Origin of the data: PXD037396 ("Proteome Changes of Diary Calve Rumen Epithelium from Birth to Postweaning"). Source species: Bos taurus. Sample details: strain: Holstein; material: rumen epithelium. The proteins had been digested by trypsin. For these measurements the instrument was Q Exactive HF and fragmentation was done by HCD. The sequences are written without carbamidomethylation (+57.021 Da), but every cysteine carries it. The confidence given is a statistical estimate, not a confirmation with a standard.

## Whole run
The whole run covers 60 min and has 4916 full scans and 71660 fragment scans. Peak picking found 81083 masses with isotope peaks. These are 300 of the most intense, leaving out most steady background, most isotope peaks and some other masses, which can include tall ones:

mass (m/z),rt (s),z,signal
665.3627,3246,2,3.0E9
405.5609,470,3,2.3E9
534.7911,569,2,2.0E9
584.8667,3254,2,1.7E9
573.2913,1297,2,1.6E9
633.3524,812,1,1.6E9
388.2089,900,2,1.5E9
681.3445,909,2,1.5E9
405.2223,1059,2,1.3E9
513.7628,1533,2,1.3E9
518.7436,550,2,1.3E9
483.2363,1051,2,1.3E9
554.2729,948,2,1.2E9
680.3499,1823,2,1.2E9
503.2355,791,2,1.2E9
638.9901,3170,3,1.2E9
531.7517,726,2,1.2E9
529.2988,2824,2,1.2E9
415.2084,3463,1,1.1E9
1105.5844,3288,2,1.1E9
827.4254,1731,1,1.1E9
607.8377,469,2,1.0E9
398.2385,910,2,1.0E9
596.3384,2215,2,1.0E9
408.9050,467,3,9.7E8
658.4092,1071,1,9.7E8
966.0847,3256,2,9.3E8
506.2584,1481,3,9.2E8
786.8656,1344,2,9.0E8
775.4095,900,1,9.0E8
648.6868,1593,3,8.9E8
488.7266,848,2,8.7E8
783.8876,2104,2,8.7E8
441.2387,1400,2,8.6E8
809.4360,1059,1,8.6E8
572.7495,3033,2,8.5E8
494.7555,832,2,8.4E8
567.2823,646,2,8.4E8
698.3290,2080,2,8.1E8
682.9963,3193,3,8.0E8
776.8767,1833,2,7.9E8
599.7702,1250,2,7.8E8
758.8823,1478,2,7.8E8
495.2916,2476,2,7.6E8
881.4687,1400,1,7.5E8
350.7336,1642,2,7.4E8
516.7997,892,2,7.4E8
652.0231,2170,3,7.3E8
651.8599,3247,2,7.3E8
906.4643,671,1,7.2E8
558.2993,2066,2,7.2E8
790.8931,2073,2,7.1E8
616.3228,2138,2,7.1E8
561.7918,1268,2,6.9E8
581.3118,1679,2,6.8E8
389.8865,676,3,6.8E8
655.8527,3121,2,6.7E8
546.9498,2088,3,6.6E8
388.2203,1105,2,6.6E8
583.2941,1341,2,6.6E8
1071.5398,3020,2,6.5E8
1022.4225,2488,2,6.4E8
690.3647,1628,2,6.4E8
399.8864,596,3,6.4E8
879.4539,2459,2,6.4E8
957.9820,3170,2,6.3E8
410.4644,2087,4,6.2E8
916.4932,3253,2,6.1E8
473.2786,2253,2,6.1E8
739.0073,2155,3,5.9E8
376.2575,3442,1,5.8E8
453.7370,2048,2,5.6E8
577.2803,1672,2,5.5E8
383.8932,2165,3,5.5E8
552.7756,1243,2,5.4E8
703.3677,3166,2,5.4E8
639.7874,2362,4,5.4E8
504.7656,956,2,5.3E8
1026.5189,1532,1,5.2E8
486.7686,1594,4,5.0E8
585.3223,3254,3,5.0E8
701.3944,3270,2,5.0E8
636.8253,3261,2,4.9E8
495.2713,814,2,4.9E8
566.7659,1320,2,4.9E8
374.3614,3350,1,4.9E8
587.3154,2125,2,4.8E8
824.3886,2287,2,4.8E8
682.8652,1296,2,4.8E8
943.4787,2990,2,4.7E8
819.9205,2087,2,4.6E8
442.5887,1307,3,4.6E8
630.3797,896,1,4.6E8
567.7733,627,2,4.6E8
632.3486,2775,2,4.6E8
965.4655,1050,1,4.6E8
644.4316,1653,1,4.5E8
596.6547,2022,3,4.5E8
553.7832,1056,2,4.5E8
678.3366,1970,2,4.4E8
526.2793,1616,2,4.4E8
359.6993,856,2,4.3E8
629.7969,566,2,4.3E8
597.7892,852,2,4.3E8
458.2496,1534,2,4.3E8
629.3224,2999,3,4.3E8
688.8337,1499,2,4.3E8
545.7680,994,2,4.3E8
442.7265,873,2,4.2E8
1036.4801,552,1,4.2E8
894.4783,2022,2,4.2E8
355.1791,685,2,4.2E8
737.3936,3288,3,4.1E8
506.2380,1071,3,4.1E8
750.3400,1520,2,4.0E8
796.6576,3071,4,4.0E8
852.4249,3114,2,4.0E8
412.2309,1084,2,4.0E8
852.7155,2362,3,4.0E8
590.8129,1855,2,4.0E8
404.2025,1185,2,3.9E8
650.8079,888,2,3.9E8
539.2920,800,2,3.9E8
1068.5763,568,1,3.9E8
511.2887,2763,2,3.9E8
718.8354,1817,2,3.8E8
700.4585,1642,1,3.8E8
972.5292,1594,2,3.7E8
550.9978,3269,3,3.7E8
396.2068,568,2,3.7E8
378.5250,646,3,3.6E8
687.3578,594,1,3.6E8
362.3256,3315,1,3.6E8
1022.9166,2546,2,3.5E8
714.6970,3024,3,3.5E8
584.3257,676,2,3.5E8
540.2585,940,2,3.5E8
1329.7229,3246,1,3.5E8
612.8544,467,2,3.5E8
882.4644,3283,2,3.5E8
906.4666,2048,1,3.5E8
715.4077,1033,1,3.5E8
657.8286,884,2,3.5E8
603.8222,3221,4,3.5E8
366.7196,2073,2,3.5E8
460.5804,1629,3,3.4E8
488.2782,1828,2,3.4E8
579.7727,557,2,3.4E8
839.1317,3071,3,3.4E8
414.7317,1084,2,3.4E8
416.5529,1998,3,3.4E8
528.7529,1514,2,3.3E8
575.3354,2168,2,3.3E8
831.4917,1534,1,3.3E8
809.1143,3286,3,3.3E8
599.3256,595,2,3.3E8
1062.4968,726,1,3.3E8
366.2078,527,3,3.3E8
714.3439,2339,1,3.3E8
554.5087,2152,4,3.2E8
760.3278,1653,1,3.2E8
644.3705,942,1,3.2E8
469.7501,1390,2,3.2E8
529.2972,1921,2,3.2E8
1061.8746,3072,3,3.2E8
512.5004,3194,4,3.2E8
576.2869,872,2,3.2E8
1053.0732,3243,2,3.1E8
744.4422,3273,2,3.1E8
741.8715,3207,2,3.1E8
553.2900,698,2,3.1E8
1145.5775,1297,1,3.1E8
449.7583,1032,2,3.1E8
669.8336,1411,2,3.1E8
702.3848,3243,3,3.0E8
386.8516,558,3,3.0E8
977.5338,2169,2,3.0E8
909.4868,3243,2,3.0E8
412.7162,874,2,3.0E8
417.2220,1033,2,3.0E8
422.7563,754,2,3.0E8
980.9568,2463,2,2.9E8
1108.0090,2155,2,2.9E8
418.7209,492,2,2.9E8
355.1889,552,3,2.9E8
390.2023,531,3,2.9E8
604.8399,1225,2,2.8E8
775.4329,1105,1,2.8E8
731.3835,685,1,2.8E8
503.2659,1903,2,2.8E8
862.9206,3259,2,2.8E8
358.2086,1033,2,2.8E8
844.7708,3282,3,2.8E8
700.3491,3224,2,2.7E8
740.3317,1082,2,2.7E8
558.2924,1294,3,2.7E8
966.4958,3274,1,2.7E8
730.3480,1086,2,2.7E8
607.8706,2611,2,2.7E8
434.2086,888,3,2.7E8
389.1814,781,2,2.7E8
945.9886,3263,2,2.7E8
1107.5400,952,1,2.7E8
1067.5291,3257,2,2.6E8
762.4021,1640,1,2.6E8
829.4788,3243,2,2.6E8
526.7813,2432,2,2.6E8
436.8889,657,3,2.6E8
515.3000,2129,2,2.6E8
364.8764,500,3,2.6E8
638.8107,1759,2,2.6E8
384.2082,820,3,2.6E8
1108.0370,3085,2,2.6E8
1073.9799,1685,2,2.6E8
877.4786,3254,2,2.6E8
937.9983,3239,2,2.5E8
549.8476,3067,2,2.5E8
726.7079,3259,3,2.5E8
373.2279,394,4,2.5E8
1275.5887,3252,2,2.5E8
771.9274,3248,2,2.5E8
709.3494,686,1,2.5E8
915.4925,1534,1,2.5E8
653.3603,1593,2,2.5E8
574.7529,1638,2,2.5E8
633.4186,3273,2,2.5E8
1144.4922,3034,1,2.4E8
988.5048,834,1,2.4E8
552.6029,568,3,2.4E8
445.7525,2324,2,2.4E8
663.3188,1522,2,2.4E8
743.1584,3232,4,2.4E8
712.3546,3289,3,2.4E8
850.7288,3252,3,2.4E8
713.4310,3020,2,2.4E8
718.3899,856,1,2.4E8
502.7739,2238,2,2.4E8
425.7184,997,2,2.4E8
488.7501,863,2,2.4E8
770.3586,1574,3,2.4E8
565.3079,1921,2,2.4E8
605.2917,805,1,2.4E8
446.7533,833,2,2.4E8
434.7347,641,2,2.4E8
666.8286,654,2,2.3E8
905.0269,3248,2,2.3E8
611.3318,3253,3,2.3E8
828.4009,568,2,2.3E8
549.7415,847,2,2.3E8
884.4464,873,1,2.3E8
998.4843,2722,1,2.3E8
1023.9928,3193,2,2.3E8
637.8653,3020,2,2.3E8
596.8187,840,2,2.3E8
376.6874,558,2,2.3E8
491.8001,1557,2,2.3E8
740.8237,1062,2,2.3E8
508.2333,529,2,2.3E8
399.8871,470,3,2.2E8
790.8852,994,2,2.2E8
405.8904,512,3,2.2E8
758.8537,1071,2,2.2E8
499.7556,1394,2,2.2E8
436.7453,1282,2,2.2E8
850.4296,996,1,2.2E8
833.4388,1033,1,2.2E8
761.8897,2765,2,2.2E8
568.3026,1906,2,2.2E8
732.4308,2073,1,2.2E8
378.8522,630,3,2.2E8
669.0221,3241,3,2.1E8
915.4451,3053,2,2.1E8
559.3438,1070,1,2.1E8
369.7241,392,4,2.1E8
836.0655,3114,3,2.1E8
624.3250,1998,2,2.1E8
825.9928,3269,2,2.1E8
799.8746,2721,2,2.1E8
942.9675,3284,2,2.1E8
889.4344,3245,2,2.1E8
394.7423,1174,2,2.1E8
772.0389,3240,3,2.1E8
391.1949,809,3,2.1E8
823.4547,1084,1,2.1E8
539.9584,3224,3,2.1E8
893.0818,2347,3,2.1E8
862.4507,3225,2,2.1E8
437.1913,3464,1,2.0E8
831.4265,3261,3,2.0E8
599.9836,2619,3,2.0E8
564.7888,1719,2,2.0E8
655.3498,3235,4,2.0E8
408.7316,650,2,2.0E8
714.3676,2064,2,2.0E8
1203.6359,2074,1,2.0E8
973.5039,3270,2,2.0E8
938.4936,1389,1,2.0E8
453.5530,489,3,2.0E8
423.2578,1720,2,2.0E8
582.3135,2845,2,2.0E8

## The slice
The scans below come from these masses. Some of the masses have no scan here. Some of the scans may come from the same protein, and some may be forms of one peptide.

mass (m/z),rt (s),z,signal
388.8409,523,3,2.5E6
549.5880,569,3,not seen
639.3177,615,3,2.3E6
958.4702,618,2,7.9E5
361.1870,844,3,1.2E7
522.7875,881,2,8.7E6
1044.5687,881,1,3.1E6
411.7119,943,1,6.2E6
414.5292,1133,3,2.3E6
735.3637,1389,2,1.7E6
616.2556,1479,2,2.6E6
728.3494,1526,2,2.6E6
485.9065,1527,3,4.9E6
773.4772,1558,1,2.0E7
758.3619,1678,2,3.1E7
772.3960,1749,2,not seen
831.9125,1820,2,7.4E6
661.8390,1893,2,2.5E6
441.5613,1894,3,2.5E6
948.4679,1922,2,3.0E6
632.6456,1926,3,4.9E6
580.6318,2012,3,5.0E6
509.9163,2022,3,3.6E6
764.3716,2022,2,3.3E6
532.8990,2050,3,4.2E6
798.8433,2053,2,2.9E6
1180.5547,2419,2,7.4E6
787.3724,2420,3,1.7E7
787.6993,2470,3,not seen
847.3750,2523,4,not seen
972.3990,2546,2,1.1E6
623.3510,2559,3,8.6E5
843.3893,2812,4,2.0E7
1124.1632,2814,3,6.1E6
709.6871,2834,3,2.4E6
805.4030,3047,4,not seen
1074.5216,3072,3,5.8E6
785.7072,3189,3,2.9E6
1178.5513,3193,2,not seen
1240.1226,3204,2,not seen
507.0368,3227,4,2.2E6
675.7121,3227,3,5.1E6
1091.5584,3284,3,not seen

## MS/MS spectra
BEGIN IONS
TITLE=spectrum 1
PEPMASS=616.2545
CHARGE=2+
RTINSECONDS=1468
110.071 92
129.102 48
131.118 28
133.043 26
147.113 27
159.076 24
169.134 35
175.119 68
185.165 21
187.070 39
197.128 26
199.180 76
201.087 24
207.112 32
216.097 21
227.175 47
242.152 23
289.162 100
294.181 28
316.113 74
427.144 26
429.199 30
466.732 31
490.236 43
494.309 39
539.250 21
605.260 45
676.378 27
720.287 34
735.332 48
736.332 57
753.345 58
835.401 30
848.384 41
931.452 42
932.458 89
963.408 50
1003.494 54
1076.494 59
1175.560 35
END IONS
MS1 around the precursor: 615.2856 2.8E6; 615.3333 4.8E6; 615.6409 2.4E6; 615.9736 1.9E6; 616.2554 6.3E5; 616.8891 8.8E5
Peak identities:
- 147.113: y1
- 294.181: y2
- 187.070: b2
- 129.102: y1-H2O
- 159.076: a2
- 133.043: immonium C(cam)
Ranking:
1. EGSCNDFQFK (0.90)

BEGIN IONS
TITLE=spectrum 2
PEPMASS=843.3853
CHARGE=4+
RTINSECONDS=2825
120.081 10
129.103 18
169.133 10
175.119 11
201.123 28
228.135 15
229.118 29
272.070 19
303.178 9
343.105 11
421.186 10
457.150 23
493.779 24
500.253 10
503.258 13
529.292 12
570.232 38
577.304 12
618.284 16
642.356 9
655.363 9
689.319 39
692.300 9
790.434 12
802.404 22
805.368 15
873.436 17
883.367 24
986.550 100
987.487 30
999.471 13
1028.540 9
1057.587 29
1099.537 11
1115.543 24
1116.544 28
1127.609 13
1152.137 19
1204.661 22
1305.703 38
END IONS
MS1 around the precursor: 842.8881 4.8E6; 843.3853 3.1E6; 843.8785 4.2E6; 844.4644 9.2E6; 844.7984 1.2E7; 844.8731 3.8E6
Peak identities:
- 421.186: y3
- 692.300: y6
- 999.471: y9
- 228.135: b2
- 129.103: y1-H2O
- 120.081: immonium F
Ranking:
1. INQTDTKPVQMMNMEATFCMGHIDGVNCK (0.60)

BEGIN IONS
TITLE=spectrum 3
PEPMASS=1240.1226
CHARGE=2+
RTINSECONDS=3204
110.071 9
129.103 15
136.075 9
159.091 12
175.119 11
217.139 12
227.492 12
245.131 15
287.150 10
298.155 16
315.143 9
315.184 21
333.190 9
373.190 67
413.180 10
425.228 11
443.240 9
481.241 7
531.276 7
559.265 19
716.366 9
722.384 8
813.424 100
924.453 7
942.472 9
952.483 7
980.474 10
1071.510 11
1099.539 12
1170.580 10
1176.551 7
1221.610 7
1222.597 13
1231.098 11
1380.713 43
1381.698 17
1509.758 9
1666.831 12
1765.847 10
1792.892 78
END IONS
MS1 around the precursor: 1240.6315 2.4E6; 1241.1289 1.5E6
Peak identities:
- 333.190: y2
- 716.366: y6
- 813.424: y7
- 942.472: y8
- 1071.510: y9
- 1170.580: y10
- 1380.713: y12
- 1509.758: y13
- 1792.892: y15
- 245.131: b2
- 373.190: b3
- 559.265: b4
- 1099.539: b8
- 1666.831: b13
- 129.103: y1-H2O
- 443.240: y3-H2O
- 924.453: y8-H2O
- 952.483: b7-H2O
- 217.139: a2
- 531.276: a4
- 287.150: internal QW-CO
- 315.143: internal QW
- 413.180: internal PWE
- 481.241: internal PPASQ
- 722.384: internal PWEPLV
- 159.091: immonium W
Ranking:
1. MIQWKPWEPLVEEPPASQWK (0.99)

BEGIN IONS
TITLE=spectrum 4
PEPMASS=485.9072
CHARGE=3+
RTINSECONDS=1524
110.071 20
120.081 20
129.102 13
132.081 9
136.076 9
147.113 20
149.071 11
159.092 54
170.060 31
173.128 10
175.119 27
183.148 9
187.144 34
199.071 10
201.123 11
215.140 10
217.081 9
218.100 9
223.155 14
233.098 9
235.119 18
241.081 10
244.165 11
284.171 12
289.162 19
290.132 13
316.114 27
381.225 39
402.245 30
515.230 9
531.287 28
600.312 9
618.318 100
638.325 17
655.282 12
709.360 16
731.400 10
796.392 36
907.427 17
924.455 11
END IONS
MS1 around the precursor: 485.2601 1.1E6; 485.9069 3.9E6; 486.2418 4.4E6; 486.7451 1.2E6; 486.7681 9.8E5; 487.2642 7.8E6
Peak identities:
- 147.113: y1
- 284.171: y2
- 381.225: y3
- 638.325: y5
- 709.360: y6
- 796.392: y7
- 924.455: y8
- 129.102: y1-H2O
- 907.427: y8-NH3
- 290.132: a2
- 110.071: immonium H
- 159.092: immonium W
Ranking:
1. WMTIQSAEQPHK (0.99)

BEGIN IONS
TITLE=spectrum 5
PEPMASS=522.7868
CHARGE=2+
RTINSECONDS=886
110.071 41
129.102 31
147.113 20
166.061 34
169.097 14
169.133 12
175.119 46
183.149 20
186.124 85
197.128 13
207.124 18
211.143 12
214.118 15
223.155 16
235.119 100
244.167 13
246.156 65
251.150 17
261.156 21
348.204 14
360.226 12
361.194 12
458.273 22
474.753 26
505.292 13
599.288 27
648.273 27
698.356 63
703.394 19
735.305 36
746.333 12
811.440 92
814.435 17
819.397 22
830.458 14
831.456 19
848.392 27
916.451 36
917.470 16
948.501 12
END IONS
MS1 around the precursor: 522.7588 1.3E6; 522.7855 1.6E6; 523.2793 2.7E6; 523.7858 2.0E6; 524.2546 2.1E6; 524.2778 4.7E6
Peak identities:
- 147.113: y1
- 261.156: y2
- 360.226: y3
- 703.394: y6
- 831.456: y7
- 214.118: b2
- 129.102: y1-H2O
- 814.435: y7-NH3
- 186.124: a2
Ranking:
1. NVQTEIVNK (0.99)

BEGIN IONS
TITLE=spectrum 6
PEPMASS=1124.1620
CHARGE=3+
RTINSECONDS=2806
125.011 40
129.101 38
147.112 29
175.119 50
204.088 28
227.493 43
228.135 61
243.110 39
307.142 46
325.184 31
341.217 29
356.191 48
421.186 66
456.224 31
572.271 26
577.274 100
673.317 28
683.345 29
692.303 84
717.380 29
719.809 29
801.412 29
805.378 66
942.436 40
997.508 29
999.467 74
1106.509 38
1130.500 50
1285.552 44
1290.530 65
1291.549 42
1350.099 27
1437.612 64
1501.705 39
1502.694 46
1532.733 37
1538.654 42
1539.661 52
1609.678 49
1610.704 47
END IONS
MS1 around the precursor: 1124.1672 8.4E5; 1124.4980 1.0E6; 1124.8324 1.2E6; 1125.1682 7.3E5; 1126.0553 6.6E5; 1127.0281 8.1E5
Peak identities:
- 147.112: y1
- 307.142: y2
- 421.186: y3
- 577.274: y5
- 692.303: y6
- 805.378: y7
- 942.436: y8
- 999.467: y9
- 1130.500: y10
- 1290.530: y11
- 1437.612: y12
- 1538.654: y13
- 1609.678: y14
- 1285.552: y22^2
- 228.135: b2
- 356.191: b3
- 572.271: b5
- 673.317: b6
- 801.412: b7
- 1501.705: b13
- 129.101: y1-H2O
- 243.110: internal NQ
- 325.184: internal PVQ
- 456.224: internal PVQM
- 1539.661: y13 13C
Ranking:
1. INQTDTKPVQMMNMEATFCMGHIDGVNCK (0.99)

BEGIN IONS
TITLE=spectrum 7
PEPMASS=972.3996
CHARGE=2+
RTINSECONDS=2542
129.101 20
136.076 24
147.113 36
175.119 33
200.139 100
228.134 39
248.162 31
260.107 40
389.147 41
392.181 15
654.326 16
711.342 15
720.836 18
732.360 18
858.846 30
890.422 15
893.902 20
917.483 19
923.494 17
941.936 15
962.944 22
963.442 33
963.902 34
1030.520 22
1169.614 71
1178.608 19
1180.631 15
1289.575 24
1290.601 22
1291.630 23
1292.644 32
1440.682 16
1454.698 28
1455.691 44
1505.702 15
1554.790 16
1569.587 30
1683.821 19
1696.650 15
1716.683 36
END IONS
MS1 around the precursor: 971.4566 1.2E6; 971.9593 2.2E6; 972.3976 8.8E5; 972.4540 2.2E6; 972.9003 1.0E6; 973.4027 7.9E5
Peak identities:
- 147.113: y1
- 248.162: y2
- 1569.587: y14
- 1716.683: y15
- 858.846: y15^2
- 228.134: b2
- 1696.650: b15
- 129.101: y1-H2O
- 200.139: a2
- 963.902: parent-NH3^2
Ranking:
1. NIFNEDTSDFSGMSETK plus a sodium ion in place of a proton (+21.982 Da), site not determined (0.30)

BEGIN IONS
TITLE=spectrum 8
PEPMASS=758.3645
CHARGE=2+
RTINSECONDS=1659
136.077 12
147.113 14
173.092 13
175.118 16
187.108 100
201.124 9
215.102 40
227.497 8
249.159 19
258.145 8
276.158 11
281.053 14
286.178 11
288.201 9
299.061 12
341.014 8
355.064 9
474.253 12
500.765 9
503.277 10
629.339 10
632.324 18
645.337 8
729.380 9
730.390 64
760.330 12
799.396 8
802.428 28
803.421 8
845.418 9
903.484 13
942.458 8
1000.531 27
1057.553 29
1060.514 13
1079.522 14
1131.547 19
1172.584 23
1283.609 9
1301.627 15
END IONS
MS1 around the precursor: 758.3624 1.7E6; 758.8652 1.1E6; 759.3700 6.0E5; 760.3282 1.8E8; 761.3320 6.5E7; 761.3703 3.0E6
Peak identities:
- 147.113: y1
- 276.158: y2
- 503.277: y4
- 632.324: y5
- 802.428: y7
- 903.484: y8
- 1000.531: y9
- 500.765: y9^2
- 1057.553: y10
- 1172.584: y11
- 1301.627: y12
- 215.102: b2
- 258.145: y2-H2O
- 1283.609: y12-H2O
- 187.108: a2
Ranking:
1. DVEDGPTGLEQVEK (0.99)

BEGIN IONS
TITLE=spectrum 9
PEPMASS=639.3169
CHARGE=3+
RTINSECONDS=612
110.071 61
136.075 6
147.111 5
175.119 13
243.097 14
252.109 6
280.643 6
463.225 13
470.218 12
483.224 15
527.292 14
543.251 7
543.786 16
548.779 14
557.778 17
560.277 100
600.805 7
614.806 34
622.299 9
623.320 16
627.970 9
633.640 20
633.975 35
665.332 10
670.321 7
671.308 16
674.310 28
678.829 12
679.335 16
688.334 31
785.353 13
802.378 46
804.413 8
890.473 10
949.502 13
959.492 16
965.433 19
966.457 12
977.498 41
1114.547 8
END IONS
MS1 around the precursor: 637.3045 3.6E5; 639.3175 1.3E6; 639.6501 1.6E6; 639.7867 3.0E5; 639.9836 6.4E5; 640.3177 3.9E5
Peak identities:
- 175.119: y1
- 463.225: y5
- 560.277: y6
- 280.643: y6^2
- 688.334: y7
- 802.378: y8
- 470.218: y9^2
- 527.292: b4
- 890.473: b7
- 977.498: b8
- 1114.547: b9
- 557.778: b9^2
- 614.806: b10^2
- 678.829: b11^2
- 543.251: y6-NH3
- 670.321: y7-H2O
- 671.308: y7-NH3
- 785.353: y8-NH3
- 959.492: b8-H2O
- 548.779: b9-H2O^2
- 949.502: a8
- 633.640: parent-NH3^3
- 252.109: internal HN
- 110.071: immonium H
- 136.075: immonium Y
- 633.975: parent-NH3^3 13C
- 679.335: b11^2 13C
Ranking:
1. LRQEIYSSHNQPSSGGR (0.99)

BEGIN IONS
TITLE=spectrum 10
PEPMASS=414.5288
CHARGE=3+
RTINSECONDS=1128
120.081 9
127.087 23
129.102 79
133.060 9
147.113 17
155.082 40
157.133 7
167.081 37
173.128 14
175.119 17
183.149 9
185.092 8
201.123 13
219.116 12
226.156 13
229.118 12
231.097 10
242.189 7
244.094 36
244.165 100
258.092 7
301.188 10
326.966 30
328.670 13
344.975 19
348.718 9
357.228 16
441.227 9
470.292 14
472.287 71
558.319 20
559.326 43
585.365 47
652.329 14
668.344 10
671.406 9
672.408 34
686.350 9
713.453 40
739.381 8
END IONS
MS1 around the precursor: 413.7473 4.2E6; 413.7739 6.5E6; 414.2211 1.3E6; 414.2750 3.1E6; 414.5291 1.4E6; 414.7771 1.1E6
Peak identities:
- 147.113: y1
- 652.329: y5
- 129.102: y1-H2O
- 120.081: immonium F
Ranking:
1. EMETVDFKDK (0.60)

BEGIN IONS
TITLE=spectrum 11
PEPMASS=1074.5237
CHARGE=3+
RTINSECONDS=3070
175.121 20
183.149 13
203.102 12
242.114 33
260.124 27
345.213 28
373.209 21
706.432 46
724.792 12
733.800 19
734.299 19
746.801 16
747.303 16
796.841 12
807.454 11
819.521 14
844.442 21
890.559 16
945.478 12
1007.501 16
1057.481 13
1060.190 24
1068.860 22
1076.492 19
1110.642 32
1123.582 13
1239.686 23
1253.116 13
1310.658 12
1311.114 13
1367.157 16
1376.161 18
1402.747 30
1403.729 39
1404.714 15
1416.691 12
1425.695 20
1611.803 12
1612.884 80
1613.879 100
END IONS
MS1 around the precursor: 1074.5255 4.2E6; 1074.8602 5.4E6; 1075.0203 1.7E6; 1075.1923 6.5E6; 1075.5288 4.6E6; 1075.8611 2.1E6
Peak identities:
- 175.121: y1
- 706.432: y6
- 819.521: y7
- 890.559: y8
- 1110.642: y10
- 1239.686: y11
- 1402.747: y12
- 1612.884: y14
- 203.102: b2
- 260.124: b3
- 373.209: b4
- 345.213: y6-NH3^2
- 242.114: b3-H2O
- 746.801: b15-H2O^2
- 1068.860: parent-NH3^3
- 747.303: b15-H2O^2 13C
- 1613.879: y14 13C
Ranking:
1. TTGIVMDSGDGVTHTVPIYEGYALPHAILR + a calcium ion in place of two protons (+37.947 Da) (site open) (0.40)

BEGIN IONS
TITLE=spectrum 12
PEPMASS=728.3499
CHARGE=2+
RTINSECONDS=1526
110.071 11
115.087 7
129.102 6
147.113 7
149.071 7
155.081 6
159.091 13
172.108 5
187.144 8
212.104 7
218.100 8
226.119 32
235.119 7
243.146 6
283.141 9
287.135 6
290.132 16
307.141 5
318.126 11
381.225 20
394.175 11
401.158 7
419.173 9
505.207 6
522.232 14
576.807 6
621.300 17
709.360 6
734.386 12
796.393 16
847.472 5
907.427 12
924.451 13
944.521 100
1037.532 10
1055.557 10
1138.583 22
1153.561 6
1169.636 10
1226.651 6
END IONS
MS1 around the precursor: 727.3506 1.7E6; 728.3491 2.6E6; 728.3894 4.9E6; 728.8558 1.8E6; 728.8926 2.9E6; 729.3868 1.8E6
Same neutral mass as scan 4, at another charge and at about the same time. The peaks in common include that scan's y1, y3, y6, y7 and y8.
Peak identities:
- 147.113: y1
- 381.225: y3
- 709.360: y6
- 796.393: y7
- 924.451: y8
- 1037.532: y9
- 1138.583: y10
- 318.126: b2
- 419.173: b3
- 129.102: y1-H2O
- 621.300: y5-NH3
- 907.427: y8-NH3
- 290.132: a2
- 287.135: internal QSA
- 110.071: immonium H
- 159.091: immonium W
Ranking:
1. WMTIQSAEQPHK (0.90)

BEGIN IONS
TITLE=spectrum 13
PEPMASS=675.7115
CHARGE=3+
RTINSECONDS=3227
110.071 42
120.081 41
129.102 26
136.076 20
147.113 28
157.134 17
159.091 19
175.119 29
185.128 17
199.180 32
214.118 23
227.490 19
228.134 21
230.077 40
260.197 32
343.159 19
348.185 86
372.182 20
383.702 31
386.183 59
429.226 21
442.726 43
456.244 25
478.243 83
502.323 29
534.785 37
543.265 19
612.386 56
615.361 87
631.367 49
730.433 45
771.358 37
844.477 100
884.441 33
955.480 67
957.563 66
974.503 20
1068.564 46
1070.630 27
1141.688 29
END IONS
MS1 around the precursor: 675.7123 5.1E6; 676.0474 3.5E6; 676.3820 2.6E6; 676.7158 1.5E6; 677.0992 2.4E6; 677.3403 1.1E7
Peak identities:
- 147.113: y1
- 260.197: y2
- 502.323: y4
- 631.367: y5
- 730.433: y6
- 844.477: y7
- 957.563: y8
- 1141.688: y10
- 429.226: b3
- 543.265: b4
- 771.358: b6
- 386.183: b6^2
- 884.441: b7
- 442.726: b7^2
- 955.480: b8
- 478.243: b8^2
- 1068.564: b9
- 534.785: b9^2
- 129.102: y1-H2O
- 157.134: internal IA-CO
- 185.128: internal IA
- 214.118: internal NV
- 228.134: internal LN
- 343.159: internal NVE
- 456.244: internal LNVE
- 110.071: immonium H
- 136.076: immonium Y
Ranking:
1. KYHNPMIALLNVELELK (0.99)

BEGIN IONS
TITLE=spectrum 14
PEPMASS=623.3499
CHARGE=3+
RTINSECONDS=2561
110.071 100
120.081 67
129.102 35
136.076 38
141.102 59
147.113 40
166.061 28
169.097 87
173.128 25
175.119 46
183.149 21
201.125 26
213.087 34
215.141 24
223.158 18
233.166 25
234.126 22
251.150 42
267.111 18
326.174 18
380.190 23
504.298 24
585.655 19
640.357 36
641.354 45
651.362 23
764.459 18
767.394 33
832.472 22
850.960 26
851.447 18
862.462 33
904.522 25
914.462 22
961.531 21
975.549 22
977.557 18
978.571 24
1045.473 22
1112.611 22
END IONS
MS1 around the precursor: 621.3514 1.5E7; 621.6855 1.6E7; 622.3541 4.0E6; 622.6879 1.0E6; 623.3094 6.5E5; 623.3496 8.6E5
Peak identities:
- 147.113: y1
- 832.472: y7
- 961.531: y8
- 585.655: y15^3
- 251.150: b2
- 380.190: b3
- 129.102: y1-H2O
- 223.158: a2
- 110.071: immonium H
Ranking:
1. IHELTSLLEEKDSLIK (0.90)

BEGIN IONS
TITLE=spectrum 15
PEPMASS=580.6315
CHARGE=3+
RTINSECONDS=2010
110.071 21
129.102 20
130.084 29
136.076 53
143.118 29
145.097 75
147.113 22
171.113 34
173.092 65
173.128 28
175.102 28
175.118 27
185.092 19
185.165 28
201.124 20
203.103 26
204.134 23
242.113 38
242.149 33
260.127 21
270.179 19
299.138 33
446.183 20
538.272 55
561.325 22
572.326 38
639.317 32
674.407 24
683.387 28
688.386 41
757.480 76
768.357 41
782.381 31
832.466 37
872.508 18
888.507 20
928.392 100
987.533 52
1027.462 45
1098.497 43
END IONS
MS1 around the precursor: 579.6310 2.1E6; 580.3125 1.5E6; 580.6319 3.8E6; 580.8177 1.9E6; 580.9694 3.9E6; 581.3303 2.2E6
Peak identities:
- 175.118: y1
- 538.272: y4
- 639.317: y5
- 768.357: y6
- 928.392: y7
- 1027.462: y8
- 1098.497: y9
- 203.103: b2
- 260.127: b3
- 185.092: b2-H2O
- 242.113: b3-H2O
- 242.149: internal GLA
- 270.179: internal GLV
- 110.071: immonium H
Ranking:
1. TTGLVGLAVCETPHER (0.99)

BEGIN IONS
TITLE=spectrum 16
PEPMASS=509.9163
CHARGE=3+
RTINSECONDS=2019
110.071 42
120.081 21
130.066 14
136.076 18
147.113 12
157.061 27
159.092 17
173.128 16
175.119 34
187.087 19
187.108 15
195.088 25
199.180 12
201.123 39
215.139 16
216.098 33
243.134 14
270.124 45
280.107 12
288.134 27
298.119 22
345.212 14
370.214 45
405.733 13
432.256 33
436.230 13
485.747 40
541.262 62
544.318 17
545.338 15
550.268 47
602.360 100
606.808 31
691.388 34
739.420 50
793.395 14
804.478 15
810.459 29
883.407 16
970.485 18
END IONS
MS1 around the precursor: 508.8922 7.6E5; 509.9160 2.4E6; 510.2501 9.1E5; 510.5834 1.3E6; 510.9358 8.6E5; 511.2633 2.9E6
Peak identities:
- 175.119: y1
- 432.256: y4
- 545.338: y5
- 602.360: y6
- 739.420: y7
- 370.214: y7^2
- 810.459: y8
- 405.733: y8^2
- 970.485: y9
- 485.747: y9^2
- 550.268: y10^2
- 606.808: y11^2
- 541.262: y10-H2O^2
- 298.119: b2-H2O
- 288.134: a2
- 173.128: internal SI-CO
- 195.088: internal HG
- 201.123: internal SI
- 215.139: internal IE-CO
- 243.134: internal IE
- 110.071: immonium H
- 159.092: immonium W
Ranking:
1. EWIECAHGIGSIR (0.99)

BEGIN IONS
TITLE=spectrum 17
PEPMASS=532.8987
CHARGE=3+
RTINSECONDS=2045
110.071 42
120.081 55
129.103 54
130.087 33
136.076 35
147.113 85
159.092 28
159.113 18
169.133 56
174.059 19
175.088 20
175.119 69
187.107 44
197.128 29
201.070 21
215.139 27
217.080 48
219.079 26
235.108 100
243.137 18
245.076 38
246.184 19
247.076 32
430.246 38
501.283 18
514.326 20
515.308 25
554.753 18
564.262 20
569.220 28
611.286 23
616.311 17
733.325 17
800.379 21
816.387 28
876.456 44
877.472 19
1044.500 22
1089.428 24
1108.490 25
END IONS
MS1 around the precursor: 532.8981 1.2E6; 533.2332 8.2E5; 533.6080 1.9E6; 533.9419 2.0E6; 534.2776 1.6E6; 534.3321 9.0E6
Peak identities:
- 147.113: y1
- 246.184: y2
- 800.379: y6
- 1108.490: y9
- 554.753: y9^2
- 611.286: y10^2
- 733.325: y12^2
- 247.076: b2
- 129.103: y1-H2O
- 130.087: y1-NH3
- 219.079: a2
- 110.071: immonium H
- 136.076: immonium Y
Ranking:
1. MDEIGNHYMEMVK (0.99)
Probable co-eluting peptide: PVTEKDLAEDAPWK [z=3] - b2 197.128, y3 430.246, y4 501.283, y5 616.311, y7 816.387, y9 1044.500

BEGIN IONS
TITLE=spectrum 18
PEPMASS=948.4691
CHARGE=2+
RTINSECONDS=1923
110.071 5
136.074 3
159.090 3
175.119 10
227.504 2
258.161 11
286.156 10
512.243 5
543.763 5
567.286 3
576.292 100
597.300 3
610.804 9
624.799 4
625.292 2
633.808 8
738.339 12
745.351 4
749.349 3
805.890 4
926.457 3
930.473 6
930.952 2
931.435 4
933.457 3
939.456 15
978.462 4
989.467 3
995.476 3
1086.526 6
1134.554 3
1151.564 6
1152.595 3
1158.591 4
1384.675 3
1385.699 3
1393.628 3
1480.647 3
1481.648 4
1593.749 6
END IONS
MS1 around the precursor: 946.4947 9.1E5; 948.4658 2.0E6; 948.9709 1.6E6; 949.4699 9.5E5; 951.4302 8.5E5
Peak identities:
- 175.119: y1
- 512.243: y4
- 738.339: y6
- 995.476: y8
- 1151.564: y10
- 576.292: y10^2
- 633.808: y11^2
- 749.349: y14^2
- 805.890: y15^2
- 286.156: b2
- 745.351: b7
- 1158.591: b11
- 1384.675: b13
- 978.462: y8-NH3
- 1134.554: y10-NH3
- 567.286: y10-H2O^2
- 624.799: y11-H2O^2
- 625.292: y11-NH3^2
- 1393.628: y13-NH3
- 1480.647: y14-NH3
- 1593.749: y15-NH3
- 258.161: a2
- 939.456: parent-H2O^2
- 136.074: immonium Y
- 159.090: immonium W
- 1481.648: y14-NH3 13C
Ranking:
1. WVLSGSN(deam)GVTRPEYSSR (0.99)

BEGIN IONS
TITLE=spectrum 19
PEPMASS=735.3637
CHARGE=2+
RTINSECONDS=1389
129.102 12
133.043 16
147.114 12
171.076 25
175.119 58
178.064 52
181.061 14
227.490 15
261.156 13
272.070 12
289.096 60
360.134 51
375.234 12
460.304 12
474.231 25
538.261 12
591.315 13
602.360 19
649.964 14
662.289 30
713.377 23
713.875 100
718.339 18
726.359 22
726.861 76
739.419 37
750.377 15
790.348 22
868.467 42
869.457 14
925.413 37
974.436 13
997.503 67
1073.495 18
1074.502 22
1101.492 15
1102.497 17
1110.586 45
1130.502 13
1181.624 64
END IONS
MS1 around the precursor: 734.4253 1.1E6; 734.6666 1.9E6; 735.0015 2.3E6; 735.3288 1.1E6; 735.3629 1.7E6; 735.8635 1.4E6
Peak identities:
- 175.119: y1
- 375.234: y3
- 602.360: y5
- 739.419: y6
- 868.467: y7
- 997.503: y8
- 1110.586: y9
- 1181.624: y10
- 591.315: y10^2
- 289.096: b2
- 360.134: b3
- 272.070: b2-NH3
- 133.043: a1
- 726.359: parent-H2O^2
Ranking:
1. CQALEEHNLSLR (0.99)

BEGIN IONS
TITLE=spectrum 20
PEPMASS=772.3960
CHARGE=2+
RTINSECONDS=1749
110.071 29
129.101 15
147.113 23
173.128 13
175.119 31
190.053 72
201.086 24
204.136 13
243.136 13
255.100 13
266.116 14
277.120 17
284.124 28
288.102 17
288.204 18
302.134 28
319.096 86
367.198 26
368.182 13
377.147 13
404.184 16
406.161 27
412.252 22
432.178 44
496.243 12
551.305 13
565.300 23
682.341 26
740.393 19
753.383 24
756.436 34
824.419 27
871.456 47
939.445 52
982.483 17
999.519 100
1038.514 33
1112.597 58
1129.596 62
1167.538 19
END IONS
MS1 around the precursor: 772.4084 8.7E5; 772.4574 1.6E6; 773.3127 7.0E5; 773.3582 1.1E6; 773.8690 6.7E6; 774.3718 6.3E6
Peak identities:
- 147.113: y1
- 412.252: y4
- 756.436: y7
- 871.456: y8
- 999.519: y9
- 1112.597: y10
- 190.053: b1
- 319.096: b2
- 432.178: b3
- 129.101: y1-H2O
- 982.483: y9-NH3
- 368.182: b3-CH4SO
- 404.184: a3
- 740.393: parent-CH4SO^2
Ranking:
1. (ac)-M(ox)ELIQDTSRPPAK (0.99)

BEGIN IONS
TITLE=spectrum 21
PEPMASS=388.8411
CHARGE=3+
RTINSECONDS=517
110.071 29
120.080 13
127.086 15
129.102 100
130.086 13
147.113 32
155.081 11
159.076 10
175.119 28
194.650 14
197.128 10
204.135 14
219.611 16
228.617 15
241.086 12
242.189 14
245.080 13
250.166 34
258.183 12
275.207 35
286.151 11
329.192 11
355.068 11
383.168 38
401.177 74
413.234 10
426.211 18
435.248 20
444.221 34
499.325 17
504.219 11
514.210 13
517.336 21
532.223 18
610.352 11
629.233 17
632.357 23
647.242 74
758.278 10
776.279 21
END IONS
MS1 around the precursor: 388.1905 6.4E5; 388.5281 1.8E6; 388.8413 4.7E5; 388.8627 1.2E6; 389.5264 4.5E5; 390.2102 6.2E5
Peak identities: none made
Ranking: none found

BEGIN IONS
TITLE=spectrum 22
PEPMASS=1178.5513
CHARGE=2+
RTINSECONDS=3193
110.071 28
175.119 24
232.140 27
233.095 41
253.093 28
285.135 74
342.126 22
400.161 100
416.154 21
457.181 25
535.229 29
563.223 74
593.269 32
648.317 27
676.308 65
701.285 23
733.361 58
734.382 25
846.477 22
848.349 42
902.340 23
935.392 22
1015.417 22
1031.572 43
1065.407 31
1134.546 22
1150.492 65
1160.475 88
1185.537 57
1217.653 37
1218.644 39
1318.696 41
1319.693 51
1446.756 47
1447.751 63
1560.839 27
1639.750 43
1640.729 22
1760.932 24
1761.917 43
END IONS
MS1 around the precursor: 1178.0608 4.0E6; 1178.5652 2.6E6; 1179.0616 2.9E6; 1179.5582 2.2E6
Peak identities:
- 175.119: y1
- 232.140: y2
- 846.477: y8
- 1217.653: y12
- 1318.696: y13
- 1447.751: y14
- 1560.839: y15
- 1761.917: y18
- 233.095: b2
- 1319.693: y13 13C
Ranking:
1. TMMACGGSIQ(deam)TSVNALSSDVLGR (0.45)
2. TMMACGGSIQTSVN(deam)ALSSDVLGR (0.35)
These differ only in where the modification sits.

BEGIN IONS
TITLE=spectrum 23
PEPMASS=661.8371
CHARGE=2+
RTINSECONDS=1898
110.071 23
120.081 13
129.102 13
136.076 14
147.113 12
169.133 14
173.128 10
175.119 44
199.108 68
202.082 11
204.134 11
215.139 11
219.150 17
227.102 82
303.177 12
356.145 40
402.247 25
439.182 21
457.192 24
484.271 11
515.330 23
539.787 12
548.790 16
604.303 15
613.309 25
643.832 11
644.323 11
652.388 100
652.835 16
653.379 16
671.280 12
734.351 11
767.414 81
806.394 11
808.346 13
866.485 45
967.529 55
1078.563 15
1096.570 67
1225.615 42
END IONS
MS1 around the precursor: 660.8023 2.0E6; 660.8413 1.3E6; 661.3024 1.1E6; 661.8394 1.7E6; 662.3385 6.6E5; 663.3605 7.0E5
Peak identities:
- 175.119: y1
- 303.177: y2
- 402.247: y3
- 515.330: y4
- 652.388: y5
- 767.414: y6
- 866.485: y7
- 967.529: y8
- 484.271: y8^2
- 1096.570: y9
- 548.790: y9^2
- 1225.615: y10
- 613.309: y10^2
- 227.102: b2
- 356.145: b3
- 457.192: b4
- 808.346: b7
- 1078.563: y9-H2O
- 539.787: y9-H2O^2
- 604.303: y10-H2O^2
- 439.182: b4-H2O
- 199.108: a2
- 652.835: parent-H2O^2
- 110.071: immonium H
Ranking:
1. PEETVDHIVQR (0.99)

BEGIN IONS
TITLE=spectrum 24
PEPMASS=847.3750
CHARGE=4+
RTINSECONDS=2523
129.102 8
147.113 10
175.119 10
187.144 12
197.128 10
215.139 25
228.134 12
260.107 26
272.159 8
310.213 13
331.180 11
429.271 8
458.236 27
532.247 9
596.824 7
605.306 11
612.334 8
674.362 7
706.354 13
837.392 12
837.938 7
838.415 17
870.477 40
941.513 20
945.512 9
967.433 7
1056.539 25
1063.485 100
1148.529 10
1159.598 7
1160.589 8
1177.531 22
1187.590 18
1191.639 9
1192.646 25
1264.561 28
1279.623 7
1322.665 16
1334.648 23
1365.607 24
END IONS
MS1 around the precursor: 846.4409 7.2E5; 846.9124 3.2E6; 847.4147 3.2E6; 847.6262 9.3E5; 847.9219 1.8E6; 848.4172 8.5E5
Peak identities:
- 147.113: y1
- 228.134: b2
- 967.433: b17^2
- 129.102: y1-H2O
Ranking:
1. INQTDTKPVQMMNMEATFCM(ox)GHIDGVNCK (0.25)
2. INQTDTKPVQM(ox)MNMEATFCMGHIDGVNCK (0.10)
3. INQTDTKPVQMM(ox)NMEATFCMGHIDGVNCK (0.10)
4. INQTDTKPVQMMNM(ox)EATFCMGHIDGVNCK (0.10)
These differ only in where the modification sits.
Probable co-eluting peptide: LTITSNPEMTFPGER [z=2] - y1 175.119, b2 215.139, b4 429.271, y4 458.236, y5 605.306, y6 706.354, y7 837.392, y9 1063.485, y10 1177.531, y11 1264.561, y12 1365.607

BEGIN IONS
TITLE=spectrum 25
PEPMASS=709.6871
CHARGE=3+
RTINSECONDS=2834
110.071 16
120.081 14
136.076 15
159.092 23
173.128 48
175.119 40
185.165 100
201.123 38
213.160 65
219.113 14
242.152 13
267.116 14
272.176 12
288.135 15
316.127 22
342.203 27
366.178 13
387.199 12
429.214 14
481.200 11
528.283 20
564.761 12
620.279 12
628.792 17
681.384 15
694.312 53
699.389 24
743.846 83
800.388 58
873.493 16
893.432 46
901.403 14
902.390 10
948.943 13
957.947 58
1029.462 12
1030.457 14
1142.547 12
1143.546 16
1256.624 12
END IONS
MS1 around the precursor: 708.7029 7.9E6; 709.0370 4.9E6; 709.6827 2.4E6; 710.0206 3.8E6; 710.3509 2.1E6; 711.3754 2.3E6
Peak identities:
- 175.119: y1
- 387.199: y3
- 699.389: y6
- 564.761: y10^2
- 628.792: y11^2
- 694.312: y12^2
- 743.846: y13^2
- 800.388: y14^2
- 893.432: y15^2
- 957.947: y16^2
- 213.160: b2
- 342.203: b3
- 528.283: b4
- 681.384: y6-H2O
- 620.279: y11-NH3^2
- 948.943: y16-H2O^2
- 185.165: a2
- 288.135: internal EW-CO
- 316.127: internal EW
- 429.214: internal EWI
- 159.092: immonium W
Ranking:
1. LVEWIVMQCGPDVGRPDR (0.99)

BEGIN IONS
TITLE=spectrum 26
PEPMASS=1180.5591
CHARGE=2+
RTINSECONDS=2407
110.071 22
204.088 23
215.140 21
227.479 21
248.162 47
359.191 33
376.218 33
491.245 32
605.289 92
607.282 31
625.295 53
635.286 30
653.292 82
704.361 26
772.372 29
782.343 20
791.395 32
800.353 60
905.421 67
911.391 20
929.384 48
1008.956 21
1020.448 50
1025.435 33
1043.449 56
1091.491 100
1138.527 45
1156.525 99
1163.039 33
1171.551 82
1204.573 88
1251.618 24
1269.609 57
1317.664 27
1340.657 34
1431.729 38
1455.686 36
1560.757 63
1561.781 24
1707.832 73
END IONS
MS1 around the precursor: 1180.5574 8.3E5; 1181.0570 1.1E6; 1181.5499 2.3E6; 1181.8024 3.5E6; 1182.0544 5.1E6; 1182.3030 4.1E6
Peak identities:
- 248.162: y2
- 376.218: y3
- 491.245: y4
- 605.289: y5
- 704.361: y6
- 791.395: y7
- 905.421: y8
- 1020.448: y9
- 1091.491: y10
- 1204.573: y11
- 1317.664: y12
- 1431.729: y13
- 1560.757: y14
- 1707.832: y15
- 1008.956: y18^2
- 653.292: b6
- 800.353: b7
- 929.384: b8
- 1043.449: b9
- 1156.525: b10
- 1269.609: b11
- 1340.657: b12
- 1455.686: b13
- 359.191: y3-NH3
- 772.372: y14-NH3^2
- 635.286: b6-H2O
- 782.343: b7-H2O
- 911.391: b8-H2O
- 1025.435: b9-H2O
- 1138.527: b10-H2O
- 1251.618: b11-H2O
- 215.140: a2
- 625.295: a6
- 1171.551: parent-H2O^2
- 110.071: immonium H
Ranking:
1. ELTDGHFENILADNSVNDQTK (0.99)

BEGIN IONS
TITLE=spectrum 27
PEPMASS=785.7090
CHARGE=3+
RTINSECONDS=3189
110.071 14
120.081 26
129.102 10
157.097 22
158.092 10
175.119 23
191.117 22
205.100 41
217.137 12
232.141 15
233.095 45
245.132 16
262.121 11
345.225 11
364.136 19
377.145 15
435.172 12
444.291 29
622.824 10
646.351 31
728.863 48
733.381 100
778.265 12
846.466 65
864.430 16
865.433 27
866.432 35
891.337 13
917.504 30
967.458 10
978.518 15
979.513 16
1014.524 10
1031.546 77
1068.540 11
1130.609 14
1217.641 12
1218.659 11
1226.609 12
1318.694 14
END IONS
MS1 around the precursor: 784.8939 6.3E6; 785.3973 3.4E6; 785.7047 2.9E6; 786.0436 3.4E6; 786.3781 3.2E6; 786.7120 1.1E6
Peak identities:
- 175.119: y1
- 232.141: y2
- 345.225: y3
- 444.291: y4
- 646.351: y6
- 733.381: y7
- 846.466: y8
- 917.504: y9
- 1031.546: y10
- 1130.609: y11
- 1217.641: y12
- 1318.694: y13
- 233.095: b2
- 364.136: b3
- 435.172: b4
- 158.092: y1-NH3
- 1014.524: y10-NH3
- 778.265: b8-H2O
- 205.100: a2
Ranking:
1. TMMACGGSIQTSVNALSSDVLGR (0.99)

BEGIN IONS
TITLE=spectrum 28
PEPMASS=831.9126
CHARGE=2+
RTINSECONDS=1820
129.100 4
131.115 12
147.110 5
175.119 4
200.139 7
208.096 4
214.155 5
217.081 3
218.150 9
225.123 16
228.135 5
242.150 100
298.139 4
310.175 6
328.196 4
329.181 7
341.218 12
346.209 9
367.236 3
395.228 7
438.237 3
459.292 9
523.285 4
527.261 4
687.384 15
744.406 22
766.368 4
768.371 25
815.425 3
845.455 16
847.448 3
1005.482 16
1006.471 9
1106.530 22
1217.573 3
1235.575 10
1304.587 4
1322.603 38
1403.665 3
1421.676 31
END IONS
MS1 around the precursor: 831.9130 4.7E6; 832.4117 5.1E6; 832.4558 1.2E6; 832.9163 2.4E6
Peak identities:
- 147.110: y1
- 218.150: y2
- 346.209: y3
- 459.292: y4
- 687.384: y6
- 744.406: y7
- 845.455: y8
- 1005.482: y9
- 1106.530: y10
- 1235.575: y11
- 1322.603: y12
- 1421.676: y13
- 242.150: b2
- 341.218: b3
- 200.139: y2-H2O
- 328.196: y3-H2O
- 329.181: y3-NH3
- 1217.573: y11-H2O
- 1304.587: y12-H2O
- 1403.665: y13-H2O
- 766.368: y14-H2O^2
- 225.123: b2-NH3
- 214.155: a2
- 217.081: internal SE
- 228.135: internal QV
Ranking:
1. IQVSETCTGPMLQAK (0.99)

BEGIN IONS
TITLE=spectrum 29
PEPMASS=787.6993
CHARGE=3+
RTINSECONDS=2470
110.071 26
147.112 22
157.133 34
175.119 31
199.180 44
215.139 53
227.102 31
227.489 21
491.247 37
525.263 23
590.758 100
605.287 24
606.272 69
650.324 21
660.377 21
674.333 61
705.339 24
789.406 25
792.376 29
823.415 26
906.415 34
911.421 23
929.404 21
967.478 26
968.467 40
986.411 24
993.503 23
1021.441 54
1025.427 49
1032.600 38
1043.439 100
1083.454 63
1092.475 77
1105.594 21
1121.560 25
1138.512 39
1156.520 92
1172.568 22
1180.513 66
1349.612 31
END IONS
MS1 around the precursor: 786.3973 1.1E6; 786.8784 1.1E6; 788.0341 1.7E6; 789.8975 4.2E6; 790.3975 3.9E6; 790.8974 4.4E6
Against scan 26, this peptide measures about 0.97 Da heavier. Recurring here: scan 26's b8, b9, b10 and y4. Moved by the same mass: scan 26's y5 to 606.272, y6 to 705.339, y7 to 792.376, y8 to 906.415, y9 to 1021.441.
Peak identities:
- 147.112: y1
- 491.247: y4
- 606.272: y5
- 705.339: y6
- 792.376: y7
- 906.415: y8
- 1021.441: y9
- 1092.475: y10
- 929.404: b8
- 1043.439: b9
- 1156.520: b10
- 1025.427: b9-H2O
- 1138.512: b10-H2O
- 215.139: a2
- 110.071: immonium H
Ranking:
1. ELTDGHFENILADNSVN(deam)DQTK (0.95)

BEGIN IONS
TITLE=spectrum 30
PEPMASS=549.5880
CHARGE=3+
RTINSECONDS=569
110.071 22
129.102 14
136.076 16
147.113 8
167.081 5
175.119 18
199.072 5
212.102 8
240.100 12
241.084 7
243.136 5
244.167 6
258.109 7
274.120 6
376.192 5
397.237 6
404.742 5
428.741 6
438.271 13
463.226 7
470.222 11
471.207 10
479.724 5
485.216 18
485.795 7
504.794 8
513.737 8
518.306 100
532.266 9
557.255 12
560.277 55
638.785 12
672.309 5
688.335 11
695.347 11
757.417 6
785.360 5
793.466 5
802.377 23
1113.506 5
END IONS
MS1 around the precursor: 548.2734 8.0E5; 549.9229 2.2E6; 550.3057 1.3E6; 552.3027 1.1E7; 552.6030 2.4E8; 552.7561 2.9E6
Compared with scan 9, this peptide measures about 269.19 Da lighter. Shared peaks include that scan's y1, y5, y6, y7, y8 and y9^2. Shifted by that mass: that scan's b4 to 258.109 (b2 here).
Peak identities:
- 175.119: y1
- 376.192: y4
- 463.226: y5
- 560.277: y6
- 688.335: y7
- 802.377: y8
- 470.222: y9^2
- 513.737: y10^2
- 1113.506: y11
- 557.255: y11^2
- 638.785: y12^2
- 258.109: b2
- 785.360: y8-NH3
- 240.100: b2-H2O
- 241.084: b2-NH3
- 471.207: b8-H2O^2
- 243.136: internal EI
- 110.071: immonium H
- 136.076: immonium Y
Ranking:
1. QEIYSSHNQPSSGGR (0.99)

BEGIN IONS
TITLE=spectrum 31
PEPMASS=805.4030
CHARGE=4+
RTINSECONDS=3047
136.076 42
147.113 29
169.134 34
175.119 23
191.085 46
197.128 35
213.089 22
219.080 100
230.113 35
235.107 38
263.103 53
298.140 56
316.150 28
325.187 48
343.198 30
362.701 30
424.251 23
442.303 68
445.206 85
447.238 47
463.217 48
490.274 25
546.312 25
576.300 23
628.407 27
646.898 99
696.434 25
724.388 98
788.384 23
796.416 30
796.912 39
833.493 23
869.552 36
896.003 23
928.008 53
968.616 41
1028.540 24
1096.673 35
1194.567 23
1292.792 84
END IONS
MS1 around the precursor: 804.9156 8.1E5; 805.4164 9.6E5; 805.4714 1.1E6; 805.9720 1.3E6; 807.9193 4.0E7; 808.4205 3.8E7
Peak identities:
- 175.119: y1
- 490.274: y4
- 724.388: y6
- 362.701: y6^2
- 136.076: immonium Y
Ranking:
1. TTGIVLDSGDGVTHNVPIYEGYALPHAIMR + a sodium ion in place of a proton (+21.982 Da) (site open) (0.40)

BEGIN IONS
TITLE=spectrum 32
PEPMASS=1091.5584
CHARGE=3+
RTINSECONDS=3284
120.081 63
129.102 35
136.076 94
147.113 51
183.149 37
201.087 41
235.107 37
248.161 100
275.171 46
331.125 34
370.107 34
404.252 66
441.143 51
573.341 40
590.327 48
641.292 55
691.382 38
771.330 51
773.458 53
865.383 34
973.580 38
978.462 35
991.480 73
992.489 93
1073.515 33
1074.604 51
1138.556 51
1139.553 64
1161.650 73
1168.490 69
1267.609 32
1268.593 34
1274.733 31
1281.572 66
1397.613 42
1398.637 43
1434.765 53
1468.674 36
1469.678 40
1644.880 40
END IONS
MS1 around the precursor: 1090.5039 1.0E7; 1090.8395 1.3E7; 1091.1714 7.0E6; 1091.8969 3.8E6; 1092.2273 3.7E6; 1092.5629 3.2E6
Peak identities:
- 147.113: y1
- 275.171: y3
- 573.341: y6
- 773.458: y8
- 973.580: y10
- 1074.604: y11
- 1161.650: y12
- 1274.733: y13
- 1434.765: y14
- 1644.880: y16
- 771.330: b6
- 1168.490: b10
- 1281.572: b11
- 641.292: b11^2
- 129.102: y1-H2O
- 120.081: immonium F
Ranking:
1. (pyro)-QLCEKEPADNILFSPICLSTSLSLAQVGAK (0.90)
Probable co-eluting peptide: SGTIFDNFLITNDEAYAEEFGNETWGVTK [z=3] - y2 248.161, y4 404.252, y5 590.327, y6 691.382, y9 991.480, y10 1138.556

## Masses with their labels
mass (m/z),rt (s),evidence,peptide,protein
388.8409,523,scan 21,unknown,-
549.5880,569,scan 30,QEIYSSHNQPSSGGR,POF1B
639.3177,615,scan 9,LRQEIYSSHNQPSSGGR,POF1B
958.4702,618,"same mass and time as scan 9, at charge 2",LRQEIYSSHNQPSSGGR,POF1B
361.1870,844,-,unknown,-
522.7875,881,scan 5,NVQTEIVNK,CRISP3
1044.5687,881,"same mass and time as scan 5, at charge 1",NVQTEIVNK,CRISP3
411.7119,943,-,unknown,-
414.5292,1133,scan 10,EMETVDFKDK (uncertain),"SERPINB5, if the peptide is right"
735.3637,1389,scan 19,CQALEEHNLSLR,POF1B
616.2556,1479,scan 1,EGSCNDFQFK,POF1B
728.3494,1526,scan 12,WMTIQSAEQPHK,NDUFS5
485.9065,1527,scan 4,WMTIQSAEQPHK,NDUFS5
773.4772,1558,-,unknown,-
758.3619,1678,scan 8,DVEDGPTGLEQVEK,SERPINB5
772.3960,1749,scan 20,(ac)-M(ox)ELIQDTSRPPAK,SULT1A1
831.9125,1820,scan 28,IQVSETCTGPMLQAK,POF1B
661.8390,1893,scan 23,PEETVDHIVQR,SULT1A1
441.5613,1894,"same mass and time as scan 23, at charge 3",PEETVDHIVQR,SULT1A1
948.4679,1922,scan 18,WVLSGSN(deam)GVTRPEYSSR,THY1
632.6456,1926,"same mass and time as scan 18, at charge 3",WVLSGSN(deam)GVTRPEYSSR,THY1
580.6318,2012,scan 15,TTGLVGLAVCETPHER,NDUFA5
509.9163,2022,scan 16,EWIECAHGIGSIR,NDUFS5
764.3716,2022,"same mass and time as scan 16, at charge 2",EWIECAHGIGSIR,NDUFS5
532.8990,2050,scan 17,MDEIGNHYMEMVK,POF1B
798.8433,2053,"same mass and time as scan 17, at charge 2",MDEIGNHYMEMVK,POF1B
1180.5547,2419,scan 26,ELTDGHFENILADNSVNDQTK,SERPINB5
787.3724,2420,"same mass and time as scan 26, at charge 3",ELTDGHFENILADNSVNDQTK,SERPINB5
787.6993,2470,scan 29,ELTDGHFENILADNSVN(deam)DQTK,SERPINB5
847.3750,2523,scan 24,INQTDTKPVQMMNMEATFCM(ox)GHIDGVNCK (only a guess),"SERPINB5, if the peptide is right"
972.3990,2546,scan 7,"NIFNEDTSDFSGMSETK and a sodium ion in place of a proton (+21.982 Da), position not fixed by the fragments (only a guess)","SERPINB5, if the peptide is right"
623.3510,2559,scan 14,IHELTSLLEEKDSLIK,POF1B
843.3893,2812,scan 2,INQTDTKPVQMMNMEATFCMGHIDGVNCK (uncertain),"SERPINB5, if the peptide is right"
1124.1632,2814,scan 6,INQTDTKPVQMMNMEATFCMGHIDGVNCK,SERPINB5
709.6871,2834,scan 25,LVEWIVMQCGPDVGRPDR,TAGLN
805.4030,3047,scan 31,TTGIVLDSGDGVTHNVPIYEGYALPHAIMR + a sodium ion in place of a proton (+21.982 Da) (site open) (only a guess),"ACTC1 (or a close relative), if the peptide is right"
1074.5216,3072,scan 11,TTGIVMDSGDGVTHTVPIYEGYALPHAILR with a calcium ion in place of two protons (+37.947 Da) (unlocalised) (only a guess),"ACTG1 (or a close relative), if the peptide is right"
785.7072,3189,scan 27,TMMACGGSIQTSVNALSSDVLGR,CCT7
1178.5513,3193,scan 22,TMMACGGSIQ(deam)TSVNALSSDVLGR (site uncertain),CCT7
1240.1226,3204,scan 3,MIQWKPWEPLVEEPPASQWK,NDUFA5
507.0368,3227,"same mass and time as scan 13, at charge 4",KYHNPMIALLNVELELK,CCT7
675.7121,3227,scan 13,KYHNPMIALLNVELELK,CCT7
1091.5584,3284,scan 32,(pyro)-QLCEKEPADNILFSPICLSTSLSLAQVGAK,SERPINB5

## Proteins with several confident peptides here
- Scans 1, 9, 14, 17, 19, 28 and 30: 7 peptides of POF1B actin binding protein (POF1B, G3X748). These scans cover residues 399-410, 439-466, 494-519 and 528-544 of its 590 residues.
- Scans 3 and 15: 2 peptides of NADH dehydrogenase [ubiquinone] 1 alpha subcomplex subunit 5 (NDUFA5, P23935). These scans cover residues 8-23 and 94-113 of its 116 residues.
- Scans 4, 12 and 16: 2 peptides of NADH dehydrogenase [ubiquinone] iron-sulfur protein 5 (NDUFS5, Q02379). These scans cover residues 17-28 and 39-51 of its 106 residues.
- Scans 6, 8, 26, 29 and 32: 4 peptides of Serpin B5 (SERPINB5, A0A3Q1NF64). These scans cover residues 62-91, 182-202, 231-259 and 279-292 of its 419 residues. Scans 2, 7, 10 and 24 may belong here too.
- Scans 13, 22 and 27: 2 peptides of T-complex protein 1 subunit eta (CCT7, Q2NKZ1). These scans cover residues 231-247 and 322-344 of its 543 residues.
- Scans 20 and 23: 2 peptides of Sulfotransferase 1A1 (SULT1A1, P50227). These scans cover residues 1-13 and 216-226 of its 295 residues.